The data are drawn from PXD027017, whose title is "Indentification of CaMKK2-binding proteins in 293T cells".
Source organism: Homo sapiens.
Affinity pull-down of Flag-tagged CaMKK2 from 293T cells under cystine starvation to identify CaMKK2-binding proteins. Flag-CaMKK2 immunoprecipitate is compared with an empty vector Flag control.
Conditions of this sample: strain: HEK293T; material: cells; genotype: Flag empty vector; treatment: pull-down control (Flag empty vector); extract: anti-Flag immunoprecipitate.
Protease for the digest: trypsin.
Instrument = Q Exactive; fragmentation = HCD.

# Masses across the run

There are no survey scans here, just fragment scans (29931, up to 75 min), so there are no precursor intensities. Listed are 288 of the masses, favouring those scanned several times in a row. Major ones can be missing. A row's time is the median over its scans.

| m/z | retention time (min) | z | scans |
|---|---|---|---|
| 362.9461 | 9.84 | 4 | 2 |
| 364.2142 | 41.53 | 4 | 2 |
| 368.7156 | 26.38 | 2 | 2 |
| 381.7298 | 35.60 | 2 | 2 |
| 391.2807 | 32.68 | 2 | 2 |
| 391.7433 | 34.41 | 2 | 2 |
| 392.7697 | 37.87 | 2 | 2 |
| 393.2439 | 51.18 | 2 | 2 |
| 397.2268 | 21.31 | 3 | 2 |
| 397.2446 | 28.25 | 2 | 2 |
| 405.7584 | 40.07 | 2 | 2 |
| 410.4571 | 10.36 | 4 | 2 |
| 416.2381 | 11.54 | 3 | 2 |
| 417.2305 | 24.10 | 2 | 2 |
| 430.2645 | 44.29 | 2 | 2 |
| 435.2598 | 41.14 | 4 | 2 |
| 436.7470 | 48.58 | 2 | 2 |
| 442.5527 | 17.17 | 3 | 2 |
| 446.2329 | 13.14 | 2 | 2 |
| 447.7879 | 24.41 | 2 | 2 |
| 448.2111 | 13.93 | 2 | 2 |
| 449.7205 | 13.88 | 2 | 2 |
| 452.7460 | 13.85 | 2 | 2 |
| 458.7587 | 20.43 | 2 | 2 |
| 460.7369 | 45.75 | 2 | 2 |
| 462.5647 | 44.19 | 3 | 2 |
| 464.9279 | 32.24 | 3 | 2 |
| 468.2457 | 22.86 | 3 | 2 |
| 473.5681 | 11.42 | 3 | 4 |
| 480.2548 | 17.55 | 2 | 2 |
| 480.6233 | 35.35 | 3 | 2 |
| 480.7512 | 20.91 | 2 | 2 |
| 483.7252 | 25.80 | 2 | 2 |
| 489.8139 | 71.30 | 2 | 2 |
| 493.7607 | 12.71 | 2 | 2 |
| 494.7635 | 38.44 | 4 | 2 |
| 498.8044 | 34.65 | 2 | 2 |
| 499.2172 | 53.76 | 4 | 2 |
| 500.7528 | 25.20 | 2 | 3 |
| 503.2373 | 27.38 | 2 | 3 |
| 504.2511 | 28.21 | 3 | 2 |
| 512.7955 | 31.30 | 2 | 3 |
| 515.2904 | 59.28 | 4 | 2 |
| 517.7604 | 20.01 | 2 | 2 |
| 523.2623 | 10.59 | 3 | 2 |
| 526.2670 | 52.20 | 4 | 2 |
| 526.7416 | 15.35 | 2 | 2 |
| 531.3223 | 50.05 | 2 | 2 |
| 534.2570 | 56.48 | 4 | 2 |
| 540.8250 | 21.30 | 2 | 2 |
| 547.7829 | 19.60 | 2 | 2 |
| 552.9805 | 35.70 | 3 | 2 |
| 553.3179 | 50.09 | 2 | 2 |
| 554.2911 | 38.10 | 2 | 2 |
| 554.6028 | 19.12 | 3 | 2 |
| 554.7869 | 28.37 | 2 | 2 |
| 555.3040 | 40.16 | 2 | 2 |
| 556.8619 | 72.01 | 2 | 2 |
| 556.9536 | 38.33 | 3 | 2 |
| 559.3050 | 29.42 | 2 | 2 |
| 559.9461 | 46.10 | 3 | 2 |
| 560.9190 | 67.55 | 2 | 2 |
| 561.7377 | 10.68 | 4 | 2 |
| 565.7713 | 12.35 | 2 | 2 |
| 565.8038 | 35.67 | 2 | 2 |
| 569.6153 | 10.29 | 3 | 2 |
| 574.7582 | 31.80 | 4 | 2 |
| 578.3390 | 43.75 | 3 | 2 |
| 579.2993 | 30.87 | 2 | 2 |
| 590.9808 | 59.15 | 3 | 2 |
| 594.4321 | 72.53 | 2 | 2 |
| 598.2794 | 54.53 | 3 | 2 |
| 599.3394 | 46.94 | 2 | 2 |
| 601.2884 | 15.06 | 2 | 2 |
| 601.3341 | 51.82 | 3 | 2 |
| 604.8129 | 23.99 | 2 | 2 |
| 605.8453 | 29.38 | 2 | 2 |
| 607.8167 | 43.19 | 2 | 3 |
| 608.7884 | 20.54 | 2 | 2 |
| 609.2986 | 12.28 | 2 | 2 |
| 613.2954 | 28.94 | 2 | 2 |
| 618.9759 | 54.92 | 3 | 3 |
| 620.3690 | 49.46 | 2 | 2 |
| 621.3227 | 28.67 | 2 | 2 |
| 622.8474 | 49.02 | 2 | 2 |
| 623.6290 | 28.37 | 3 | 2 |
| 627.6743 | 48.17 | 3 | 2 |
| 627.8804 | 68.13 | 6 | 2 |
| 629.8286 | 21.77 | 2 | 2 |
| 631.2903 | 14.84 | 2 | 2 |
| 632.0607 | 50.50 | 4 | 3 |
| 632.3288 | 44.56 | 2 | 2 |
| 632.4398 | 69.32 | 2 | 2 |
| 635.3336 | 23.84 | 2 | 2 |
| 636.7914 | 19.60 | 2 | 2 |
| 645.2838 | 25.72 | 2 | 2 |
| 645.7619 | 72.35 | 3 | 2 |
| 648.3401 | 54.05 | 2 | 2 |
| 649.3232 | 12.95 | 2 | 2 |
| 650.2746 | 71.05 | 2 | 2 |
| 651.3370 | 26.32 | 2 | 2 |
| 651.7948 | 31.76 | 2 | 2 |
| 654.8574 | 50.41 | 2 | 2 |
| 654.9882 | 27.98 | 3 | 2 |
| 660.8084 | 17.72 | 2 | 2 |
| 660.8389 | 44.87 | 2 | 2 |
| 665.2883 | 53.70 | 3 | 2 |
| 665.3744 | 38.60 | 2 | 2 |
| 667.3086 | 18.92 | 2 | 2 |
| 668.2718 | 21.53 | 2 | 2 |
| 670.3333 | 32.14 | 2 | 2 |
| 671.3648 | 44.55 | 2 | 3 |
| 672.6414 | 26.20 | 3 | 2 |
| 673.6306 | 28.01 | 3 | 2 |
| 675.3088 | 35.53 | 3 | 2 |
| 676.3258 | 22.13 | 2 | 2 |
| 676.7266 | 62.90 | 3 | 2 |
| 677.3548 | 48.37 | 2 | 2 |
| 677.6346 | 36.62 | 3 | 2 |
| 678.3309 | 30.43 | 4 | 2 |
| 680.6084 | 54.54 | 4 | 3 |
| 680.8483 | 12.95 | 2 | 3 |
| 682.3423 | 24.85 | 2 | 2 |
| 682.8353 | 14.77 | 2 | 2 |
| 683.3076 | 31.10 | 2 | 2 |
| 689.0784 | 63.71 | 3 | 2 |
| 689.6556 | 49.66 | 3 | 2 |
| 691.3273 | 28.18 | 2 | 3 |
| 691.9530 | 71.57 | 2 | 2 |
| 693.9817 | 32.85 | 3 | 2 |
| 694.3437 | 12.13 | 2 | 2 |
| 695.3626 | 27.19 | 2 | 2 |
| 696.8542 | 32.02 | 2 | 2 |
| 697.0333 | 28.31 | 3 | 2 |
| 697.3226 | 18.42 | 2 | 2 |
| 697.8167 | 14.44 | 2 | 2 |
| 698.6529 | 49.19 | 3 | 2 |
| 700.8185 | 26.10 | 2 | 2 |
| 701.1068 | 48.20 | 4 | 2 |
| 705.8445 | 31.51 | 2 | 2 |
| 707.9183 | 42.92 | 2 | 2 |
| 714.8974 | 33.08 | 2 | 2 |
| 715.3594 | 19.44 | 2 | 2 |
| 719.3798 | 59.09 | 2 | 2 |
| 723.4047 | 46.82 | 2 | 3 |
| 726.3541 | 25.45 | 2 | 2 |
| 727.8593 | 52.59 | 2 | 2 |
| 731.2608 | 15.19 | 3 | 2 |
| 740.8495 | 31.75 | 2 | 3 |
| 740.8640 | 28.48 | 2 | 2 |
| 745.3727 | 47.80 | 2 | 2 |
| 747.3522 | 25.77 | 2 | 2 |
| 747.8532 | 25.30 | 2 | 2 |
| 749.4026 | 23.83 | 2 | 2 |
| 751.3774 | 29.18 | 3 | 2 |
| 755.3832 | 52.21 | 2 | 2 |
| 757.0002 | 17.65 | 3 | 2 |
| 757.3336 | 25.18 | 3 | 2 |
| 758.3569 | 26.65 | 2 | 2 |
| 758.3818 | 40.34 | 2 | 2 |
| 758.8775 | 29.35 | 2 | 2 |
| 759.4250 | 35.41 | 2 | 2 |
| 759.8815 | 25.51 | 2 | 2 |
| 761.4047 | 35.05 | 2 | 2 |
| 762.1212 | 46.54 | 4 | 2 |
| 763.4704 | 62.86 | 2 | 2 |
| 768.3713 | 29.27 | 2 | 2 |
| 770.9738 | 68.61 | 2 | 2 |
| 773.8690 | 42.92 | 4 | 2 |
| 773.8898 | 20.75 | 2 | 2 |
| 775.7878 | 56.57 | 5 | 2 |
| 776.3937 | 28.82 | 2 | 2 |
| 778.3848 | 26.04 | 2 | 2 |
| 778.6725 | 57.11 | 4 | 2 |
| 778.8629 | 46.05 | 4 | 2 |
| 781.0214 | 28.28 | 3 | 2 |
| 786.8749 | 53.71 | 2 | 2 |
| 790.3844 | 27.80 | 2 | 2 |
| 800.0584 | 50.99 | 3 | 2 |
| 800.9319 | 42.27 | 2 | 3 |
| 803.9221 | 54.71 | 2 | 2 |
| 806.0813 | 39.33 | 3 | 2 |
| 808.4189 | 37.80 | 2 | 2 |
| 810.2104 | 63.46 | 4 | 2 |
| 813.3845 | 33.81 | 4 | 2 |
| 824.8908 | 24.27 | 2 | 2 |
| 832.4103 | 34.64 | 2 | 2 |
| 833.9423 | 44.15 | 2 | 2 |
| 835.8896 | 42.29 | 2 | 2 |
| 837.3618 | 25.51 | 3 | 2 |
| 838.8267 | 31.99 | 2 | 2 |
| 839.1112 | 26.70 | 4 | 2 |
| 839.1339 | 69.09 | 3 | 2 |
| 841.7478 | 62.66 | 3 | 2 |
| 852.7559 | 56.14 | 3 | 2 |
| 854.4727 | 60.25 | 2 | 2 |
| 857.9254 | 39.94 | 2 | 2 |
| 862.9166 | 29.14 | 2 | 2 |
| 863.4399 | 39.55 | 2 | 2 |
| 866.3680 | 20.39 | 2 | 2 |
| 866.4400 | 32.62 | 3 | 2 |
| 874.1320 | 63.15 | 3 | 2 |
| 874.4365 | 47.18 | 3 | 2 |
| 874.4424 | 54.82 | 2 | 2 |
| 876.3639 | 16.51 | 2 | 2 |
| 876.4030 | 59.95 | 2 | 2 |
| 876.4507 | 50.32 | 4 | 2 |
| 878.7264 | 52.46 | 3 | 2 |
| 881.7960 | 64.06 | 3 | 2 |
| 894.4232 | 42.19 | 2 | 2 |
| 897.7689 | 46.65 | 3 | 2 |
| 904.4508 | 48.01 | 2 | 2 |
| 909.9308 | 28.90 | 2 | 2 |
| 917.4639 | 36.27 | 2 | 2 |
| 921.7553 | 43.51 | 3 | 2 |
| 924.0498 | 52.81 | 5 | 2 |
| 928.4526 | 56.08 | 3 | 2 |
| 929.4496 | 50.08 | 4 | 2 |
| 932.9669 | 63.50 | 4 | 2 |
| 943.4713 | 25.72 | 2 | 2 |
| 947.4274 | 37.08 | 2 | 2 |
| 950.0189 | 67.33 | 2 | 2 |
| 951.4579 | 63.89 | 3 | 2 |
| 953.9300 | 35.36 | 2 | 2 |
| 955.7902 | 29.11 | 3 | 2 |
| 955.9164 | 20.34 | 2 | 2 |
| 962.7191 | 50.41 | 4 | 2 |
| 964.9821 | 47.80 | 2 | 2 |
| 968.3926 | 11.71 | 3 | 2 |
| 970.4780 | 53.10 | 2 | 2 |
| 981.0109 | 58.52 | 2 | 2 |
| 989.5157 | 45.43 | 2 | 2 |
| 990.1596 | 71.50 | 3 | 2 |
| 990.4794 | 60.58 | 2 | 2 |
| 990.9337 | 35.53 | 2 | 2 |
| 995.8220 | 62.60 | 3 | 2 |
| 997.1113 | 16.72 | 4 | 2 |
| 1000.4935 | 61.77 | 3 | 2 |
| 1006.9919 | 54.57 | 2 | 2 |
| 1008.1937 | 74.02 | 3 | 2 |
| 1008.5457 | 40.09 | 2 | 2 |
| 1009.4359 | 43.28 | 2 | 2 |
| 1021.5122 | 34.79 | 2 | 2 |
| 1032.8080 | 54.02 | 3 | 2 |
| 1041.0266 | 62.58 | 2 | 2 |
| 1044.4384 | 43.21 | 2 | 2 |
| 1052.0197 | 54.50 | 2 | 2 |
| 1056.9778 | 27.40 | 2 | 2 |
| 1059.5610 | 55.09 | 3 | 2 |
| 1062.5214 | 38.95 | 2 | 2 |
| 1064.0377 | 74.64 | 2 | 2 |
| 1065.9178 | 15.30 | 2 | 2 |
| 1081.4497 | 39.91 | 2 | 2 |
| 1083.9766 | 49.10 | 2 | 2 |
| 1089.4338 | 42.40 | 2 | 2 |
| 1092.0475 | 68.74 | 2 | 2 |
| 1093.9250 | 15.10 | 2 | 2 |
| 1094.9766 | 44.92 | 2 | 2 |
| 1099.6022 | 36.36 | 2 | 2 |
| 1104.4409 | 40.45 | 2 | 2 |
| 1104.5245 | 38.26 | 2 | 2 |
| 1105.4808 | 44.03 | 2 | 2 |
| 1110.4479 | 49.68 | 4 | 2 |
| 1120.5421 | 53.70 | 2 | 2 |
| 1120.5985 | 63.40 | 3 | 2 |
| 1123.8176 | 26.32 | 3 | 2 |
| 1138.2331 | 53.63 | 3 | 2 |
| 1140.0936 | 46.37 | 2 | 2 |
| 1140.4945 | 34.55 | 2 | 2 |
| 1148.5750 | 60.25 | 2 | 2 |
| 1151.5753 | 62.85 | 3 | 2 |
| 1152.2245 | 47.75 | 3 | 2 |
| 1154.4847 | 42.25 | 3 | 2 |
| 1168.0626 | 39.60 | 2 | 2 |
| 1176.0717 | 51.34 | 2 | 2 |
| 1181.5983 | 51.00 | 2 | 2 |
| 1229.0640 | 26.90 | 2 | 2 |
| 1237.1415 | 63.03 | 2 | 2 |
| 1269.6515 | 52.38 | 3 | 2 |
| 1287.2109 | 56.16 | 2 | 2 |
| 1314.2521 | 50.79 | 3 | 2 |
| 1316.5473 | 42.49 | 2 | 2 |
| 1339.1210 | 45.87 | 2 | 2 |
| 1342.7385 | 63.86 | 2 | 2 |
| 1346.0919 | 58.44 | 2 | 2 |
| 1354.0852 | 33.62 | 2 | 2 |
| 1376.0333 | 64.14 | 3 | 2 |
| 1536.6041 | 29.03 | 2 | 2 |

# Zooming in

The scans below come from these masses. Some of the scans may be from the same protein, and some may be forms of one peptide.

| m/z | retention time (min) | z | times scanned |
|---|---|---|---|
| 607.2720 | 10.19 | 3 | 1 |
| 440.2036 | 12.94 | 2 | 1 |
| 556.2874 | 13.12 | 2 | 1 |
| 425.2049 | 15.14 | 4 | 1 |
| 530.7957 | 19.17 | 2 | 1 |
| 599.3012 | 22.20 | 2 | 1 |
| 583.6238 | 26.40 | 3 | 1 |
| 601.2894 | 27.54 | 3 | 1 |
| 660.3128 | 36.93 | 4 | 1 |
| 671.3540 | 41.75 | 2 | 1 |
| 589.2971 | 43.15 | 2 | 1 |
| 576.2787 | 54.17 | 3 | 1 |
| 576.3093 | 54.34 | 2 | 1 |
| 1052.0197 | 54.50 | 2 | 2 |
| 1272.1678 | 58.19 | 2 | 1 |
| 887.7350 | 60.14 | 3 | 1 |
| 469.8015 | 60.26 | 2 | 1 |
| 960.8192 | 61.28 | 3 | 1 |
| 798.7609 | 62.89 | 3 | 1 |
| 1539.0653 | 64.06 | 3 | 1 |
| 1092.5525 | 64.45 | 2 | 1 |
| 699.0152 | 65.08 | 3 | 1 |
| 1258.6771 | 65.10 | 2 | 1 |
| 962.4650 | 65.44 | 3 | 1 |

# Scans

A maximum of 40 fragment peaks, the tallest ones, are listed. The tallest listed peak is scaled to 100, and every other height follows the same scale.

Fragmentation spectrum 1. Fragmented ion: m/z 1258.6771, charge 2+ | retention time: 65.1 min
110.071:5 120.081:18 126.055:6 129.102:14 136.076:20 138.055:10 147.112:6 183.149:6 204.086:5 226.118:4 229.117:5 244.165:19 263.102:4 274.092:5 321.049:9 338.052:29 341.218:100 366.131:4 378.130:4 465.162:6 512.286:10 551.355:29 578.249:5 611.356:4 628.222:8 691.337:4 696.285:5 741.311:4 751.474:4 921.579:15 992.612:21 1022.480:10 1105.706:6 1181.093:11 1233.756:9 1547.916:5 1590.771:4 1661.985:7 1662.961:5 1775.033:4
Proposed peptide: YSDFDLLNNSLQIAGLSLPLPPK at M+1
Match confidence: 98%
Alternatives: none
Source protein: PX domain-containing protein kinase-like protein (PXK, Q7Z7A4)
Explained peaks: y1 = 147.112, y2 = 244.165, y3 = 341.218, y5 = 551.355, y7 = 751.474, y9 = 921.579, y10 = 992.612, y11 = 1105.706, y12 = 1233.756, y15 = 1547.916, y16 = 1661.985, y17 = 1775.033, b3 = 366.131, b5 = 628.222, b6 = 741.311, y1-H2O = 129.102, internal DL = 229.117, internal DF = 263.102, internal DFD = 378.130, internal SDFD = 465.162, immonium F = 120.081, immonium Y = 136.076

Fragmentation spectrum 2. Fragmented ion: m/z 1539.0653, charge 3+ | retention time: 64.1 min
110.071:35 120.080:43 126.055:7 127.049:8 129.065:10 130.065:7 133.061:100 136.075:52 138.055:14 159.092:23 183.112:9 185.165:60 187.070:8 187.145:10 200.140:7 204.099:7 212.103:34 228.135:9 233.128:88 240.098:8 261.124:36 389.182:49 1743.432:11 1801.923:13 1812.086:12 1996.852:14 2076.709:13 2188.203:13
Proposed peptide: not identified

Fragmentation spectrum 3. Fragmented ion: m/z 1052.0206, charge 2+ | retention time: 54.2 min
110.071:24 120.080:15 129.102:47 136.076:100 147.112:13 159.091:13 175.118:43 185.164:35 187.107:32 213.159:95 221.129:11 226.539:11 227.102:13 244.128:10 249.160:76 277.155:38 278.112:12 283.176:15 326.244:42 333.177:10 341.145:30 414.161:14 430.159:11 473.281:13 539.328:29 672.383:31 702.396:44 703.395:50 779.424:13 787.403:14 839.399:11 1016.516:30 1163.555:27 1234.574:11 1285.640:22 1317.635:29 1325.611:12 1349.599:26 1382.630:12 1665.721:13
Proposed peptide: LVILDEADAM[Oxidation]TQDAQNALR
Match confidence: 99%
Alternatives: none
Source protein: Replication factor C subunit 5 (RFC5, P40937)
Explained peaks: y1 = 175.118, y4 = 473.281, y6 = 672.383, y7 = 787.403, y9 = 1016.516, y10 = 1163.555, y11 = 1234.574, y12 = 1349.599, b2 = 213.159, b3 = 326.244, a2 = 185.164

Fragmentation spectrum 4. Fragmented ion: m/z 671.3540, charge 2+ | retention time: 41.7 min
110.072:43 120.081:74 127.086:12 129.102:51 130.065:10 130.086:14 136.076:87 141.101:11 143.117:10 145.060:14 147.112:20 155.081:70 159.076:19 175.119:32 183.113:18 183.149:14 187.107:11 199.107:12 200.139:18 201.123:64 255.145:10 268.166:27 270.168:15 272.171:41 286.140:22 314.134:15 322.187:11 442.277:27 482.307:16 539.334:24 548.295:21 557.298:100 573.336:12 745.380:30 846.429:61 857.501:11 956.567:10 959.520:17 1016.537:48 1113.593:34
Proposed peptide: DIPGLTD[Carbamidomethyl]TTVPR
Match confidence: 90%
Alternatives: none
Source protein: Small ribosomal subunit protein eS6 (RPS6, P62753)
Explained peaks: y1 = 175.119, y2 = 272.171, y5 = 573.336, y6 = 745.380, y7 = 846.429, y8 = 959.520, y9 = 1016.537, y10 = 1113.593, y10^2+ = 557.298, y2-NH3 = 255.145, y10-H2O^2+ = 548.295, a2 = 201.123, internal PG-CO = 127.086, internal PG = 155.081, internal IPG = 268.166

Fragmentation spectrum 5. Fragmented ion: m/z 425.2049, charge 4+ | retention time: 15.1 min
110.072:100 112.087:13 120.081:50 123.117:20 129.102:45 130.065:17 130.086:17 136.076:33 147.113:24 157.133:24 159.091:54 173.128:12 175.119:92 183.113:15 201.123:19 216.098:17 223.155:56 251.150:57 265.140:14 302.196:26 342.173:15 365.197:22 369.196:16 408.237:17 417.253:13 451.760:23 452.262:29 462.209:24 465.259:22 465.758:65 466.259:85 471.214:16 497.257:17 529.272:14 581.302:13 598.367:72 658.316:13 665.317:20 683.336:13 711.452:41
Proposed peptide: RKEDEVEEWQH[Carbamidomethyl]R
Match confidence: 90%
Alternatives: none
Source protein: Ezrin (EZR, P15311)
Explained peaks: y1 = 175.119, y2 = 369.196, y3 = 497.257, y4 = 683.336, y4^2+ = 342.173, y6^2+ = 471.214, b4 = 529.272, b4^2+ = 265.140, b5 = 658.316, y6-H2O^2+ = 462.209, immonium H = 110.072, immonium R-NH3 = 112.087, immonium W = 159.091

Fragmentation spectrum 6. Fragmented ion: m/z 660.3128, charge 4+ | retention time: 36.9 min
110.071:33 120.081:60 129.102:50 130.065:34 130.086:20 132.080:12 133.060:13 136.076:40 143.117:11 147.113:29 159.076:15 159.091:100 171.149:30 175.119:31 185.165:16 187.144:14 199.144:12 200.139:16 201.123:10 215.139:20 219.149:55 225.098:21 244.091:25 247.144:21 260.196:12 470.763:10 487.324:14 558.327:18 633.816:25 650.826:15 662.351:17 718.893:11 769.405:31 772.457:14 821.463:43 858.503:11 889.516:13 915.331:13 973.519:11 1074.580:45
Proposed peptide: SHC[Carbamidomethyl]VDDNSWTLVEHHPHLGLER
Match confidence: 90%
Alternatives: none
Source protein: Growth factor receptor-bound protein 10 (GRB10, Q13322)
Explained peaks: y1 = 175.119, y7 = 821.463, y11^2+ = 662.351, y12^2+ = 718.893, b2 = 225.098, b8 = 915.331, y8-H2O^2+ = 470.763, immonium H = 110.071, immonium W = 159.091

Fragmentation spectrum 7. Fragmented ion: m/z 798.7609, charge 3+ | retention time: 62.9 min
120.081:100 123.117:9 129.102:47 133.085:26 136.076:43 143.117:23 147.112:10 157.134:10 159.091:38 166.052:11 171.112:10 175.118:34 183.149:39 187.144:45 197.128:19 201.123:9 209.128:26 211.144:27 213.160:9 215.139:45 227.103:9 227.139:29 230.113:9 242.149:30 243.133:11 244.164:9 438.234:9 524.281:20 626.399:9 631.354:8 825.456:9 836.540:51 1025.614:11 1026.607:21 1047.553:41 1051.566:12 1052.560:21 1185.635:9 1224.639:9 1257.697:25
Proposed peptide: unassigned

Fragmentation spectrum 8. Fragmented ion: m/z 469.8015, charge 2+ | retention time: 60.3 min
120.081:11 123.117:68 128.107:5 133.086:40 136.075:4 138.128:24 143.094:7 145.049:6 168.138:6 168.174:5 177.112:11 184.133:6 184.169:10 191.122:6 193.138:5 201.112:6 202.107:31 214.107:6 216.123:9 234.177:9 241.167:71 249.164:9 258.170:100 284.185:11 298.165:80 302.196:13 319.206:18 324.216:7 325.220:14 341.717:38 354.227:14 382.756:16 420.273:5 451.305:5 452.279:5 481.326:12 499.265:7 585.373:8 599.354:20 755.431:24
Proposed peptide: no confident match

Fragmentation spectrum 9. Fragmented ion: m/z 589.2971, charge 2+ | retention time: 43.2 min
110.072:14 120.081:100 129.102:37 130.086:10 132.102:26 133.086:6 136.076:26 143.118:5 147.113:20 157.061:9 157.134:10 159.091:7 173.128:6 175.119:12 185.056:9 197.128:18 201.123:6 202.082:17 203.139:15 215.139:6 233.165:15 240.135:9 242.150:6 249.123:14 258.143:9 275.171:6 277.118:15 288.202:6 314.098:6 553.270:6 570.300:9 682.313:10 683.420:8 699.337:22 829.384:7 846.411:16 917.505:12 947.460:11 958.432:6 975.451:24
Proposed peptide: QRID[Carbamidomethyl]EFEAL
Match confidence: 35%
Alternatives: [Carbamidomethyl]-QRIDEFEAL, 25%
Source protein: Ezrin (EZR, P15311), if the peptide is right
Explained peaks for the first candidate: y1 = 132.102, y2 = 203.139, b4 = 570.300, b5 = 699.337, b6 = 846.411, b7 = 975.451, b4-NH3 = 553.270, b5-NH3 = 682.313, b6-NH3 = 829.384, b7-NH3 = 958.432, a7 = 947.460, internal EF-CO = 249.123, internal EF = 277.118, immonium F = 120.081

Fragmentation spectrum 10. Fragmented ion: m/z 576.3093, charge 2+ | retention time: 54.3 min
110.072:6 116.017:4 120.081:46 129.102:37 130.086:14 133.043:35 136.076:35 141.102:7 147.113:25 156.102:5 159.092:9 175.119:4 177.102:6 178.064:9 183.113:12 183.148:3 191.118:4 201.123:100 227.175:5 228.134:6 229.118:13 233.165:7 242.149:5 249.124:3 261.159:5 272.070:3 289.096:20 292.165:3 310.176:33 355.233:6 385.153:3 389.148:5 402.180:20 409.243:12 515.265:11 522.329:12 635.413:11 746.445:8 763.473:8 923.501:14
Proposed peptide: DLC[Carbamidomethyl]QLLVYK
Match confidence: 99%
Alternatives: none
Source protein: Growth factor receptor-bound protein 10 (GRB10, Q13322)
Explained peaks: y1 = 147.113, y2 = 310.176, y3 = 409.243, y4 = 522.329, y5 = 635.413, y6 = 763.473, y7 = 923.501, b2 = 229.118, b3 = 389.148, y1-H2O = 129.102, y1-NH3 = 130.086, y2-H2O = 292.165, y6-NH3 = 746.445, a2 = 201.123, internal LL = 227.175, internal QL = 242.149, internal C[Carbamidomethyl]Q = 289.096, internal QLL = 355.233, internal LC[Carbamidomethyl]Q = 402.180, internal LC[Carbamidomethyl]QL = 515.265, immonium C(cam) = 133.043, immonium Y = 136.076

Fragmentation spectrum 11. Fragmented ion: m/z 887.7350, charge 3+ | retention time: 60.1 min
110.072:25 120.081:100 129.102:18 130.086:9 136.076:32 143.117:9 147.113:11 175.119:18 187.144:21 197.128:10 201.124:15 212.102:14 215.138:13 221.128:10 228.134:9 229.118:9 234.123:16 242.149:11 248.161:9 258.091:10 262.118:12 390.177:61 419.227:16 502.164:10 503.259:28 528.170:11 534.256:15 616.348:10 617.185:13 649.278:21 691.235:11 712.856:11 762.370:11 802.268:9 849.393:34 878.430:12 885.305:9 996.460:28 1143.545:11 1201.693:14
Proposed peptide: NFQILPC[Carbamidomethyl]EDDGQTFFSLDDGNTK
Match confidence: 99%
Alternatives: none
Source protein: Growth factor receptor-bound protein 10 (GRB10, Q13322)
Explained peaks: y1 = 147.113, y2 = 248.161, y4 = 419.227, y5 = 534.256, y6 = 649.278, y7 = 762.370, y8 = 849.393, y9 = 996.460, y10 = 1143.545, b2 = 262.118, b3 = 390.177, b4 = 503.259, b5 = 616.348, y1-H2O = 129.102, y1-NH3 = 130.086, a2 = 234.123, internal SL = 201.124, internal LD = 229.118, internal QI = 242.149, internal PC[Carbamidomethyl] = 258.091, internal PC[Carbamidomethyl]ED = 502.164, internal PC[Carbamidomethyl]EDD = 617.185, immonium F = 120.081

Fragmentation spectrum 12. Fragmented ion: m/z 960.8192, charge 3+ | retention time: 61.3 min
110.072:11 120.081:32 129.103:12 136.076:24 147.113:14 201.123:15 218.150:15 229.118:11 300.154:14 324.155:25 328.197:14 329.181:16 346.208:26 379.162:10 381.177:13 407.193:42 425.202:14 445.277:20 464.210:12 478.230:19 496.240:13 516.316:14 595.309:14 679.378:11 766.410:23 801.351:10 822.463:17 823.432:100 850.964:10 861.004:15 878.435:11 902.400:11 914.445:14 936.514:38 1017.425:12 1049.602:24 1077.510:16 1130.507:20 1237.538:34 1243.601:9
Proposed peptide: EGILSD[Carbamidomethyl]EIYC[Carbamidomethyl]PPETAVLLGSYAVQAK
Match confidence: 35%
Alternatives: EGILSDE[Carbamidomethyl]IYC[Carbamidomethyl]PPETAVLLGSYAVQAK, 30%
Source protein: Ezrin (EZR, P15311), if the peptide is right
Explained peaks for the first candidate: y1 = 147.113, y2 = 218.150, y3 = 346.208, y4 = 445.277, y5 = 516.316, y6 = 679.378, y7 = 766.410, y8 = 823.432, y9 = 936.514, y10 = 1049.602, y16^2+ = 822.463, b3 = 300.154, b8 = 914.445, b9 = 1077.510, b10 = 1237.538, y1-H2O = 129.103, y2-NH3 = 201.123, y3-H2O = 328.197, y3-NH3 = 329.181, internal PPE = 324.155, internal GSYA = 379.162, internal PPET = 425.202, internal PPETA = 496.240, internal PPETAV = 595.309, immonium Y = 136.076

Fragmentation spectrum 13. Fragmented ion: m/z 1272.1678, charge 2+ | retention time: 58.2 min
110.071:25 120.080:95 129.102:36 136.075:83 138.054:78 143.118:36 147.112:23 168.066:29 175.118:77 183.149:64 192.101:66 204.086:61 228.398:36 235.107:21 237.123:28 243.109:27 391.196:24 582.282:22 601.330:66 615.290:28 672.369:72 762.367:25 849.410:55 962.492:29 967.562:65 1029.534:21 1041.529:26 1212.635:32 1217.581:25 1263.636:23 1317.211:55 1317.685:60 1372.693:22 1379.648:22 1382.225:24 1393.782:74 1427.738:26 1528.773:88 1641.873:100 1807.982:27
Proposed peptide: GLQNYLNVITTNHILSNC[Carbamidomethyl]ELVK
Match confidence: 90%
Alternatives: none
Source protein: PX domain-containing protein kinase-like protein (PXK, Q7Z7A4)
Explained peaks: y1 = 147.112, y7 = 849.410, y8 = 962.492, y10 = 1212.635, y12 = 1427.738, y13 = 1528.773, y1-H2O = 129.102, a2 = 143.118, internal NYL = 391.196, immonium H = 110.071, immonium Y = 136.075

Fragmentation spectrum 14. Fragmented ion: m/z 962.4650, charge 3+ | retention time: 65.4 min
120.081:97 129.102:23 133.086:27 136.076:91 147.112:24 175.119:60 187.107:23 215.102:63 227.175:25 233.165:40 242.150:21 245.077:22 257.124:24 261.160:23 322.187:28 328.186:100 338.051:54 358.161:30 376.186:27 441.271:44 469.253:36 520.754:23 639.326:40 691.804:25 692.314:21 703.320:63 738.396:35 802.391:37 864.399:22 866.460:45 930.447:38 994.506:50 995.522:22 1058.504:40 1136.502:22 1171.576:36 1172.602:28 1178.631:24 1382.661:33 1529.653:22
Proposed peptide: FLDPNNYSANYTEIALQQVSM[Oxidation]FFR at M+1
Match confidence: 99%
Alternatives: none
Source protein: PX domain-containing protein kinase-like protein (PXK, Q7Z7A4)
Explained peaks: y1 = 175.119, y2 = 322.187, y3 = 469.253, y5 = 703.320, y6 = 802.391, y7 = 930.447, y8 = 1058.504, y9 = 1171.576, b2 = 261.160, b3 = 376.186, b7 = 864.399, b10 = 1136.502, b13 = 1529.653, y5-CH4SO = 639.326, y6-CH4SO = 738.396, y8-CH4SO = 994.506, y8-H2O^2+ = 520.754, y10-CH4SO = 1178.631, a2 = 233.165, internal VS = 187.107, internal LQ = 242.150, internal QQ = 257.124, immonium F = 120.081, immonium Y = 136.076

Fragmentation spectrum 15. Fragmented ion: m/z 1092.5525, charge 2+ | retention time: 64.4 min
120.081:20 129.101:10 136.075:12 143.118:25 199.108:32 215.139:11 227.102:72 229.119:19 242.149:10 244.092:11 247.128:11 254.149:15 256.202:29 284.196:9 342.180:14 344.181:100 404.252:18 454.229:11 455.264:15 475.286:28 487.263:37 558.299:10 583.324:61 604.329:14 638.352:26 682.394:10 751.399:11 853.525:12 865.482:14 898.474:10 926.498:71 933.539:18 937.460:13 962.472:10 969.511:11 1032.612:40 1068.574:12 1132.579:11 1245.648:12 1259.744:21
Proposed peptide: YADTLFDILVAGSM[Oxidation]LAPGGTR
Match confidence: 75%
Alternatives: none
Source protein: eIF5-mimic protein 1 (BZW2, Q9Y6E2), if the peptide is right
Explained peaks: y5 = 487.263, y6 = 558.299, y10 = 962.472, y12 = 1132.579, y10-CH4SO = 898.474, y11-CH4SO = 969.511, y12-CH4SO = 1068.574, immonium F = 120.081, immonium Y = 136.075

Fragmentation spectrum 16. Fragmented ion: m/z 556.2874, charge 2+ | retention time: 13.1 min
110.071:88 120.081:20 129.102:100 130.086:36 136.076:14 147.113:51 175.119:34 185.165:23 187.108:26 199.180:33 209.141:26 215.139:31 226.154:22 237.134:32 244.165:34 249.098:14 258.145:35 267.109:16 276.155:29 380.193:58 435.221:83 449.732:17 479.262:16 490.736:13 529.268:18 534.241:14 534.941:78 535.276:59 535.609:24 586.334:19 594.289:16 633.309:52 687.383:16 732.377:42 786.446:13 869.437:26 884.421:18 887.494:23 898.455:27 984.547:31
Proposed peptide: LEHVVEEEK
Match confidence: 99%
Alternatives: none
Source protein: Replication factor C subunit 5 (RFC5, P40937)
Explained peaks: y1 = 147.113, y2 = 276.155, y4 = 534.241, y5 = 633.309, y6 = 732.377, y7 = 869.437, y7^2+ = 435.221, b3 = 380.193, b4 = 479.262, y1-H2O = 129.102, y1-NH3 = 130.086, y2-H2O = 258.145, y8-H2O^2+ = 490.736, a2 = 215.139, internal HV-CO = 209.141, internal HV = 237.134, internal EH-H2O = 249.098, internal EH = 267.109, immonium H = 110.071

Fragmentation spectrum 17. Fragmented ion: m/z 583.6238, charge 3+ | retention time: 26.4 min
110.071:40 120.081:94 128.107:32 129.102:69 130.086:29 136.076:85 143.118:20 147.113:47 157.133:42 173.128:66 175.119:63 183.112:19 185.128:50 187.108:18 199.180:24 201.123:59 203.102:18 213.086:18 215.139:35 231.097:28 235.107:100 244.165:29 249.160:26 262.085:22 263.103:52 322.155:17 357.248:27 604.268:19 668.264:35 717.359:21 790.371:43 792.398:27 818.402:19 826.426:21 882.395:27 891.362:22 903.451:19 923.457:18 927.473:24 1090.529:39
Proposed peptide: VTEETVYTC[Propionamide]TGHPLK
Match confidence: 35%
Alternatives: none
Source protein: Replication factor C subunit 5 (RFC5, P40937), if the peptide is right
Explained peaks: y1 = 147.113, y3 = 357.248, y7 = 826.426, y8 = 927.473, y9 = 1090.529, b2 = 201.123, y1-H2O = 129.102, y1-NH3 = 130.086, b2-H2O = 183.112, a2 = 173.128, immonium H = 110.071, immonium Y = 136.076

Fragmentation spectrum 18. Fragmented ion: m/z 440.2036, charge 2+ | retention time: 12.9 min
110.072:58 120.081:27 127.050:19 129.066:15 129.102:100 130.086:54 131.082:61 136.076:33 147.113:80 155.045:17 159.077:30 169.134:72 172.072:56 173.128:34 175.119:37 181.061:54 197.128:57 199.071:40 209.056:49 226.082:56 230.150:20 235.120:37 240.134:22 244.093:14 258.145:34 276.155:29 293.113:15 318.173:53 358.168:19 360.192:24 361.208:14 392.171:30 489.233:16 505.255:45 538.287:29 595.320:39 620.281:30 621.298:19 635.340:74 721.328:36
Proposed peptide: SATDLC[Carbamidomethyl]GR
Match confidence: 99%
Alternatives: none
Source protein: Mitochondrial tRNA methylthiotransferase CDK5RAP1 (CDK5RAP1, Q96SZ6)
Explained peaks: y1 = 175.119, y3 = 392.171, y4 = 505.255, y5 = 620.281, y6 = 721.328, b2 = 159.077, a2 = 131.082

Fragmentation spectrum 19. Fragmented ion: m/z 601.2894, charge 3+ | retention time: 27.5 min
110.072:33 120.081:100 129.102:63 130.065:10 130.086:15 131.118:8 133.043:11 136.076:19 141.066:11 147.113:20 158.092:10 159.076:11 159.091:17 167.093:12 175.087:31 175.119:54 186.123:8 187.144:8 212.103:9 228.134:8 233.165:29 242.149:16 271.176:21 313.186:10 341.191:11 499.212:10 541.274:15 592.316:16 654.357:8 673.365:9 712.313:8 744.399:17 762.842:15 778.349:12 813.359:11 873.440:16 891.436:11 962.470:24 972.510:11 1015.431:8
Proposed peptide: FLQEHGSDSFLAEH[Carbamidomethyl]K
Match confidence: 40%
Alternatives: none
Source protein: Peptidyl-prolyl cis-trans isomerase FKBP3 (FKBP3, Q00688), if the peptide is right
Explained peaks: y1 = 147.113, y2 = 341.191, y4 = 541.274, y5 = 654.357, y1-H2O = 129.102, y1-NH3 = 130.086, y13-NH3^2+ = 762.842, a2 = 233.165, immonium H = 110.072, immonium F = 120.081

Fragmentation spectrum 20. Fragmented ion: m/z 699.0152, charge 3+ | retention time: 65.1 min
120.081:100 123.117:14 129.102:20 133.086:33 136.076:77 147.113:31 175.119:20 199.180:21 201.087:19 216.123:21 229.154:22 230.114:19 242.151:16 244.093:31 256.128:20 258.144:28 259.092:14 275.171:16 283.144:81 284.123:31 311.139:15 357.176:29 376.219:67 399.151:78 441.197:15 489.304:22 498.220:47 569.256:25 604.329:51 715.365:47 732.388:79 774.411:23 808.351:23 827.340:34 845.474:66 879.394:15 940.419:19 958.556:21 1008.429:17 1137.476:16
Proposed peptide: FYPED[Carbamidomethyl]VAEELIQDITQK
Match confidence: 40%
Alternatives: FYPE[Carbamidomethyl]DVAEELIQDITQK, 30%
Source protein: Ezrin (EZR, P15311), if the peptide is right
Explained peaks for the first candidate: y1 = 147.113, y2 = 275.171, y3 = 376.219, y4 = 489.304, y5 = 604.329, y6 = 732.388, y7 = 845.474, y8 = 958.556, b2 = 311.139, b6 = 808.351, b7 = 879.394, b8 = 1008.429, b9 = 1137.476, y1-H2O = 129.102, y2-NH3 = 258.144, y6-NH3 = 715.365, a2 = 283.144, internal AE = 201.087, internal TQ = 230.114, internal IQ = 242.151, internal QD = 244.093, internal EE = 259.092, internal IQD = 357.176, internal PED[Carbamidomethyl] = 399.151, internal PED[Carbamidomethyl]V = 498.220, internal PED[Carbamidomethyl]VA = 569.256, immonium F = 120.081, immonium Y = 136.076

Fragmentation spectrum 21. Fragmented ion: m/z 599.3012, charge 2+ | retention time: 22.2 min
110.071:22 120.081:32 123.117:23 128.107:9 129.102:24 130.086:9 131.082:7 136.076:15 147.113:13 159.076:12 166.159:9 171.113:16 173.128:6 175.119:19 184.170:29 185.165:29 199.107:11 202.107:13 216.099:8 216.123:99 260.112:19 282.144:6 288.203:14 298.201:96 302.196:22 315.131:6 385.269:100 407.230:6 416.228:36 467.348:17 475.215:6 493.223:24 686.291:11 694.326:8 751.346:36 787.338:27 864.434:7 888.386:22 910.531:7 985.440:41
Proposed peptide: VIPTTC[Carbamidomethyl]TYSR
Match confidence: 99%
Alternatives: none
Source protein: WD repeat-containing protein 70 (WDR70, Q9NW82)
Explained peaks: y1 = 175.119, y5 = 686.291, y6 = 787.338, y7 = 888.386, y8 = 985.440, y8^2+ = 493.223, a2 = 185.165, immonium Y = 136.076

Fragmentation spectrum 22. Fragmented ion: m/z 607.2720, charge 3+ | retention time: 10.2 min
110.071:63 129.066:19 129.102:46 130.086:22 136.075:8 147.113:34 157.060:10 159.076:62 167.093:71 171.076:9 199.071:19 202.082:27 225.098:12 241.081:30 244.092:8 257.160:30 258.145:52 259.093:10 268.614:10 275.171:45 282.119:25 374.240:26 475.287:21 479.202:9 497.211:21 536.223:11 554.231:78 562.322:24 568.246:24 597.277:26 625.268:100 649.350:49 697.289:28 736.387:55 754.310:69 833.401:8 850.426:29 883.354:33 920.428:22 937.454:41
Proposed peptide: [Carbamidomethyl]-HSAGSGAEESNSSSTVQK
Match confidence: 50%
Alternatives: H[Carbamidomethyl]SAGSGAEESNSSSTVQK, 20%
Source protein: UPF0688 protein C1orf174 (C1orf174, Q8IYL3), if the peptide is right
Explained peaks for the first candidate: y1 = 147.113, y2 = 275.171, y3 = 374.240, y4 = 475.287, y5 = 562.322, y6 = 649.350, y7 = 736.387, y8 = 850.426, y9 = 937.454, b2 = 282.119, b5 = 497.211, b6 = 554.231, b7 = 625.268, b8 = 754.310, b9 = 883.354, y1-H2O = 129.102, y1-NH3 = 130.086, y2-H2O = 257.160, y2-NH3 = 258.145, y8-NH3 = 833.401, y9-NH3 = 920.428, b5-H2O = 479.202, b6-H2O = 536.223, b6-H2O^2+ = 268.614, a1 = 167.093, a7 = 597.277, internal AG = 129.066, internal SA = 159.076, internal SN = 202.082, internal EE-H2O = 241.081, internal EE = 259.093, immonium H = 110.071

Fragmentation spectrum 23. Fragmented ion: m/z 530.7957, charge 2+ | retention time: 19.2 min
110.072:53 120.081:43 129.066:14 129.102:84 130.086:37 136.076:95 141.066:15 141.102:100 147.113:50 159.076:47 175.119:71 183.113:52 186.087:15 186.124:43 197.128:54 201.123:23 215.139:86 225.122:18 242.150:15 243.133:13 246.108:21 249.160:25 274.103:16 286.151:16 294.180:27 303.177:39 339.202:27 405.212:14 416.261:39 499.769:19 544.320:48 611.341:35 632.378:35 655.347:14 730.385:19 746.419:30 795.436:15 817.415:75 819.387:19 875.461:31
Proposed peptide: K[Carbamidomethyl]ENPLQFK
Match confidence: 50%
Alternatives: [Carbamidomethyl]-KENPLQFK, 35%
Source protein: Ezrin (EZR, P15311) (or a close relative)
Explained peaks for the first candidate: y1 = 147.113, y2 = 294.180, y5 = 632.378, y6 = 746.419, y7 = 875.461, y1-H2O = 129.102, y1-NH3 = 130.086, y3-NH3 = 405.212, immonium F = 120.081

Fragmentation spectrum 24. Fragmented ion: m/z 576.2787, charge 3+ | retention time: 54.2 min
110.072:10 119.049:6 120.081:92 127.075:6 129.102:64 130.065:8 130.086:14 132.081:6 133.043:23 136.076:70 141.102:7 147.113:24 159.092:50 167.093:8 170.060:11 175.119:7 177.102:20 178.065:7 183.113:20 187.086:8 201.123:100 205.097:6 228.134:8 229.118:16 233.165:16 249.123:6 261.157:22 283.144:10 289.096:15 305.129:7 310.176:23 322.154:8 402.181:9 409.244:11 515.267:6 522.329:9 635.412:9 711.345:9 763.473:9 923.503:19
Proposed peptide: no peptide assigned

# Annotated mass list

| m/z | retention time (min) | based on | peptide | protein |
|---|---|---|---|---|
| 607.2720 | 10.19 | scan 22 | [Carbamidomethyl]-HSAGSGAEESNSSSTVQK (only a guess) | C1orf174, if the peptide is right |
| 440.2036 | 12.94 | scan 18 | SATDLC[Carbamidomethyl]GR | CDK5RAP1 |
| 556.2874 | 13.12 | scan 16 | LEHVVEEEK | RFC5 |
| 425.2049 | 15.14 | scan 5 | RKEDEVEEWQH[Carbamidomethyl]R | EZR |
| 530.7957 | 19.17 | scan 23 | K[Carbamidomethyl]ENPLQFK (site uncertain) | EZR (or a close relative) |
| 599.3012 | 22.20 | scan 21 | VIPTTC[Carbamidomethyl]TYSR | WDR70 |
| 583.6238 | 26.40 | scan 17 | VTEETVYTC[Propionamide]TGHPLK (only a guess) | RFC5, if the peptide is right |
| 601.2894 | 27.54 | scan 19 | FLQEHGSDSFLAEH[Carbamidomethyl]K (only a guess) | FKBP3, if the peptide is right |
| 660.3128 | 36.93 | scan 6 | SHC[Carbamidomethyl]VDDNSWTLVEHHPHLGLER | GRB10 |
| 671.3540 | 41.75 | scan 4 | DIPGLTD[Carbamidomethyl]TTVPR | RPS6 |
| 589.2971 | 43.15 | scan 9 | QRID[Carbamidomethyl]EFEAL (only a guess) | EZR, if the peptide is right |
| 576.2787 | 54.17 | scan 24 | unassigned | - |
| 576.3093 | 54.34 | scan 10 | DLC[Carbamidomethyl]QLLVYK | GRB10 |
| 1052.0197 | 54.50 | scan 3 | LVILDEADAM[Oxidation]TQDAQNALR | RFC5 |
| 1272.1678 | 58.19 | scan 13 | GLQNYLNVITTNHILSNC[Carbamidomethyl]ELVK | PXK |
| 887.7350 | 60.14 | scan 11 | NFQILPC[Carbamidomethyl]EDDGQTFFSLDDGNTK | GRB10 |
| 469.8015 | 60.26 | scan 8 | unassigned | - |
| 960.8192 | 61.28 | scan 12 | EGILSD[Carbamidomethyl]EIYC[Carbamidomethyl]PPETAVLLGSYAVQAK (only a guess) | EZR, if the peptide is right |
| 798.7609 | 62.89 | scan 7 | unassigned | - |
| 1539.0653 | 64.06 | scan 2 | unassigned | - |
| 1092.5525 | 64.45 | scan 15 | YADTLFDILVAGSM[Oxidation]LAPGGTR (uncertain) | BZW2, if the peptide is right |
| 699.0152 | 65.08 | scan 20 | FYPED[Carbamidomethyl]VAEELIQDITQK (only a guess) | EZR, if the peptide is right |
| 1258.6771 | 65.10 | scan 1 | YSDFDLLNNSLQIAGLSLPLPPK at M+1 | PXK |
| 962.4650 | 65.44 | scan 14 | FLDPNNYSANYTEIALQQVSM[Oxidation]FFR at M+1 | PXK |

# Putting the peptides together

- Scans 1, 13 and 14: 3 peptides of PX domain-containing protein kinase-like protein (PXK, Q7Z7A4). These scans cover residues 56-78, 95-116 and 118-141 of its 578 residues.
- Scans 3 and 16: 2 peptides of Replication factor C subunit 5 (RFC5, P40937). These scans cover residues 121-139 and 186-194 of its 340 residues. Scan 17 may belong here too.
- Scans 5 and 23: 2 peptides of Ezrin (EZR, P15311). These scans cover residues 72-79 and 437-448 of its 586 residues. 1 of the peptides could also come from a close relative. Scans 9, 12 and 20 may belong here too.
- Scans 6, 10 and 11: 3 peptides of Growth factor receptor-bound protein 10 (GRB10, Q13322). These scans cover residues 192-222 and 541-563 of its 594 residues.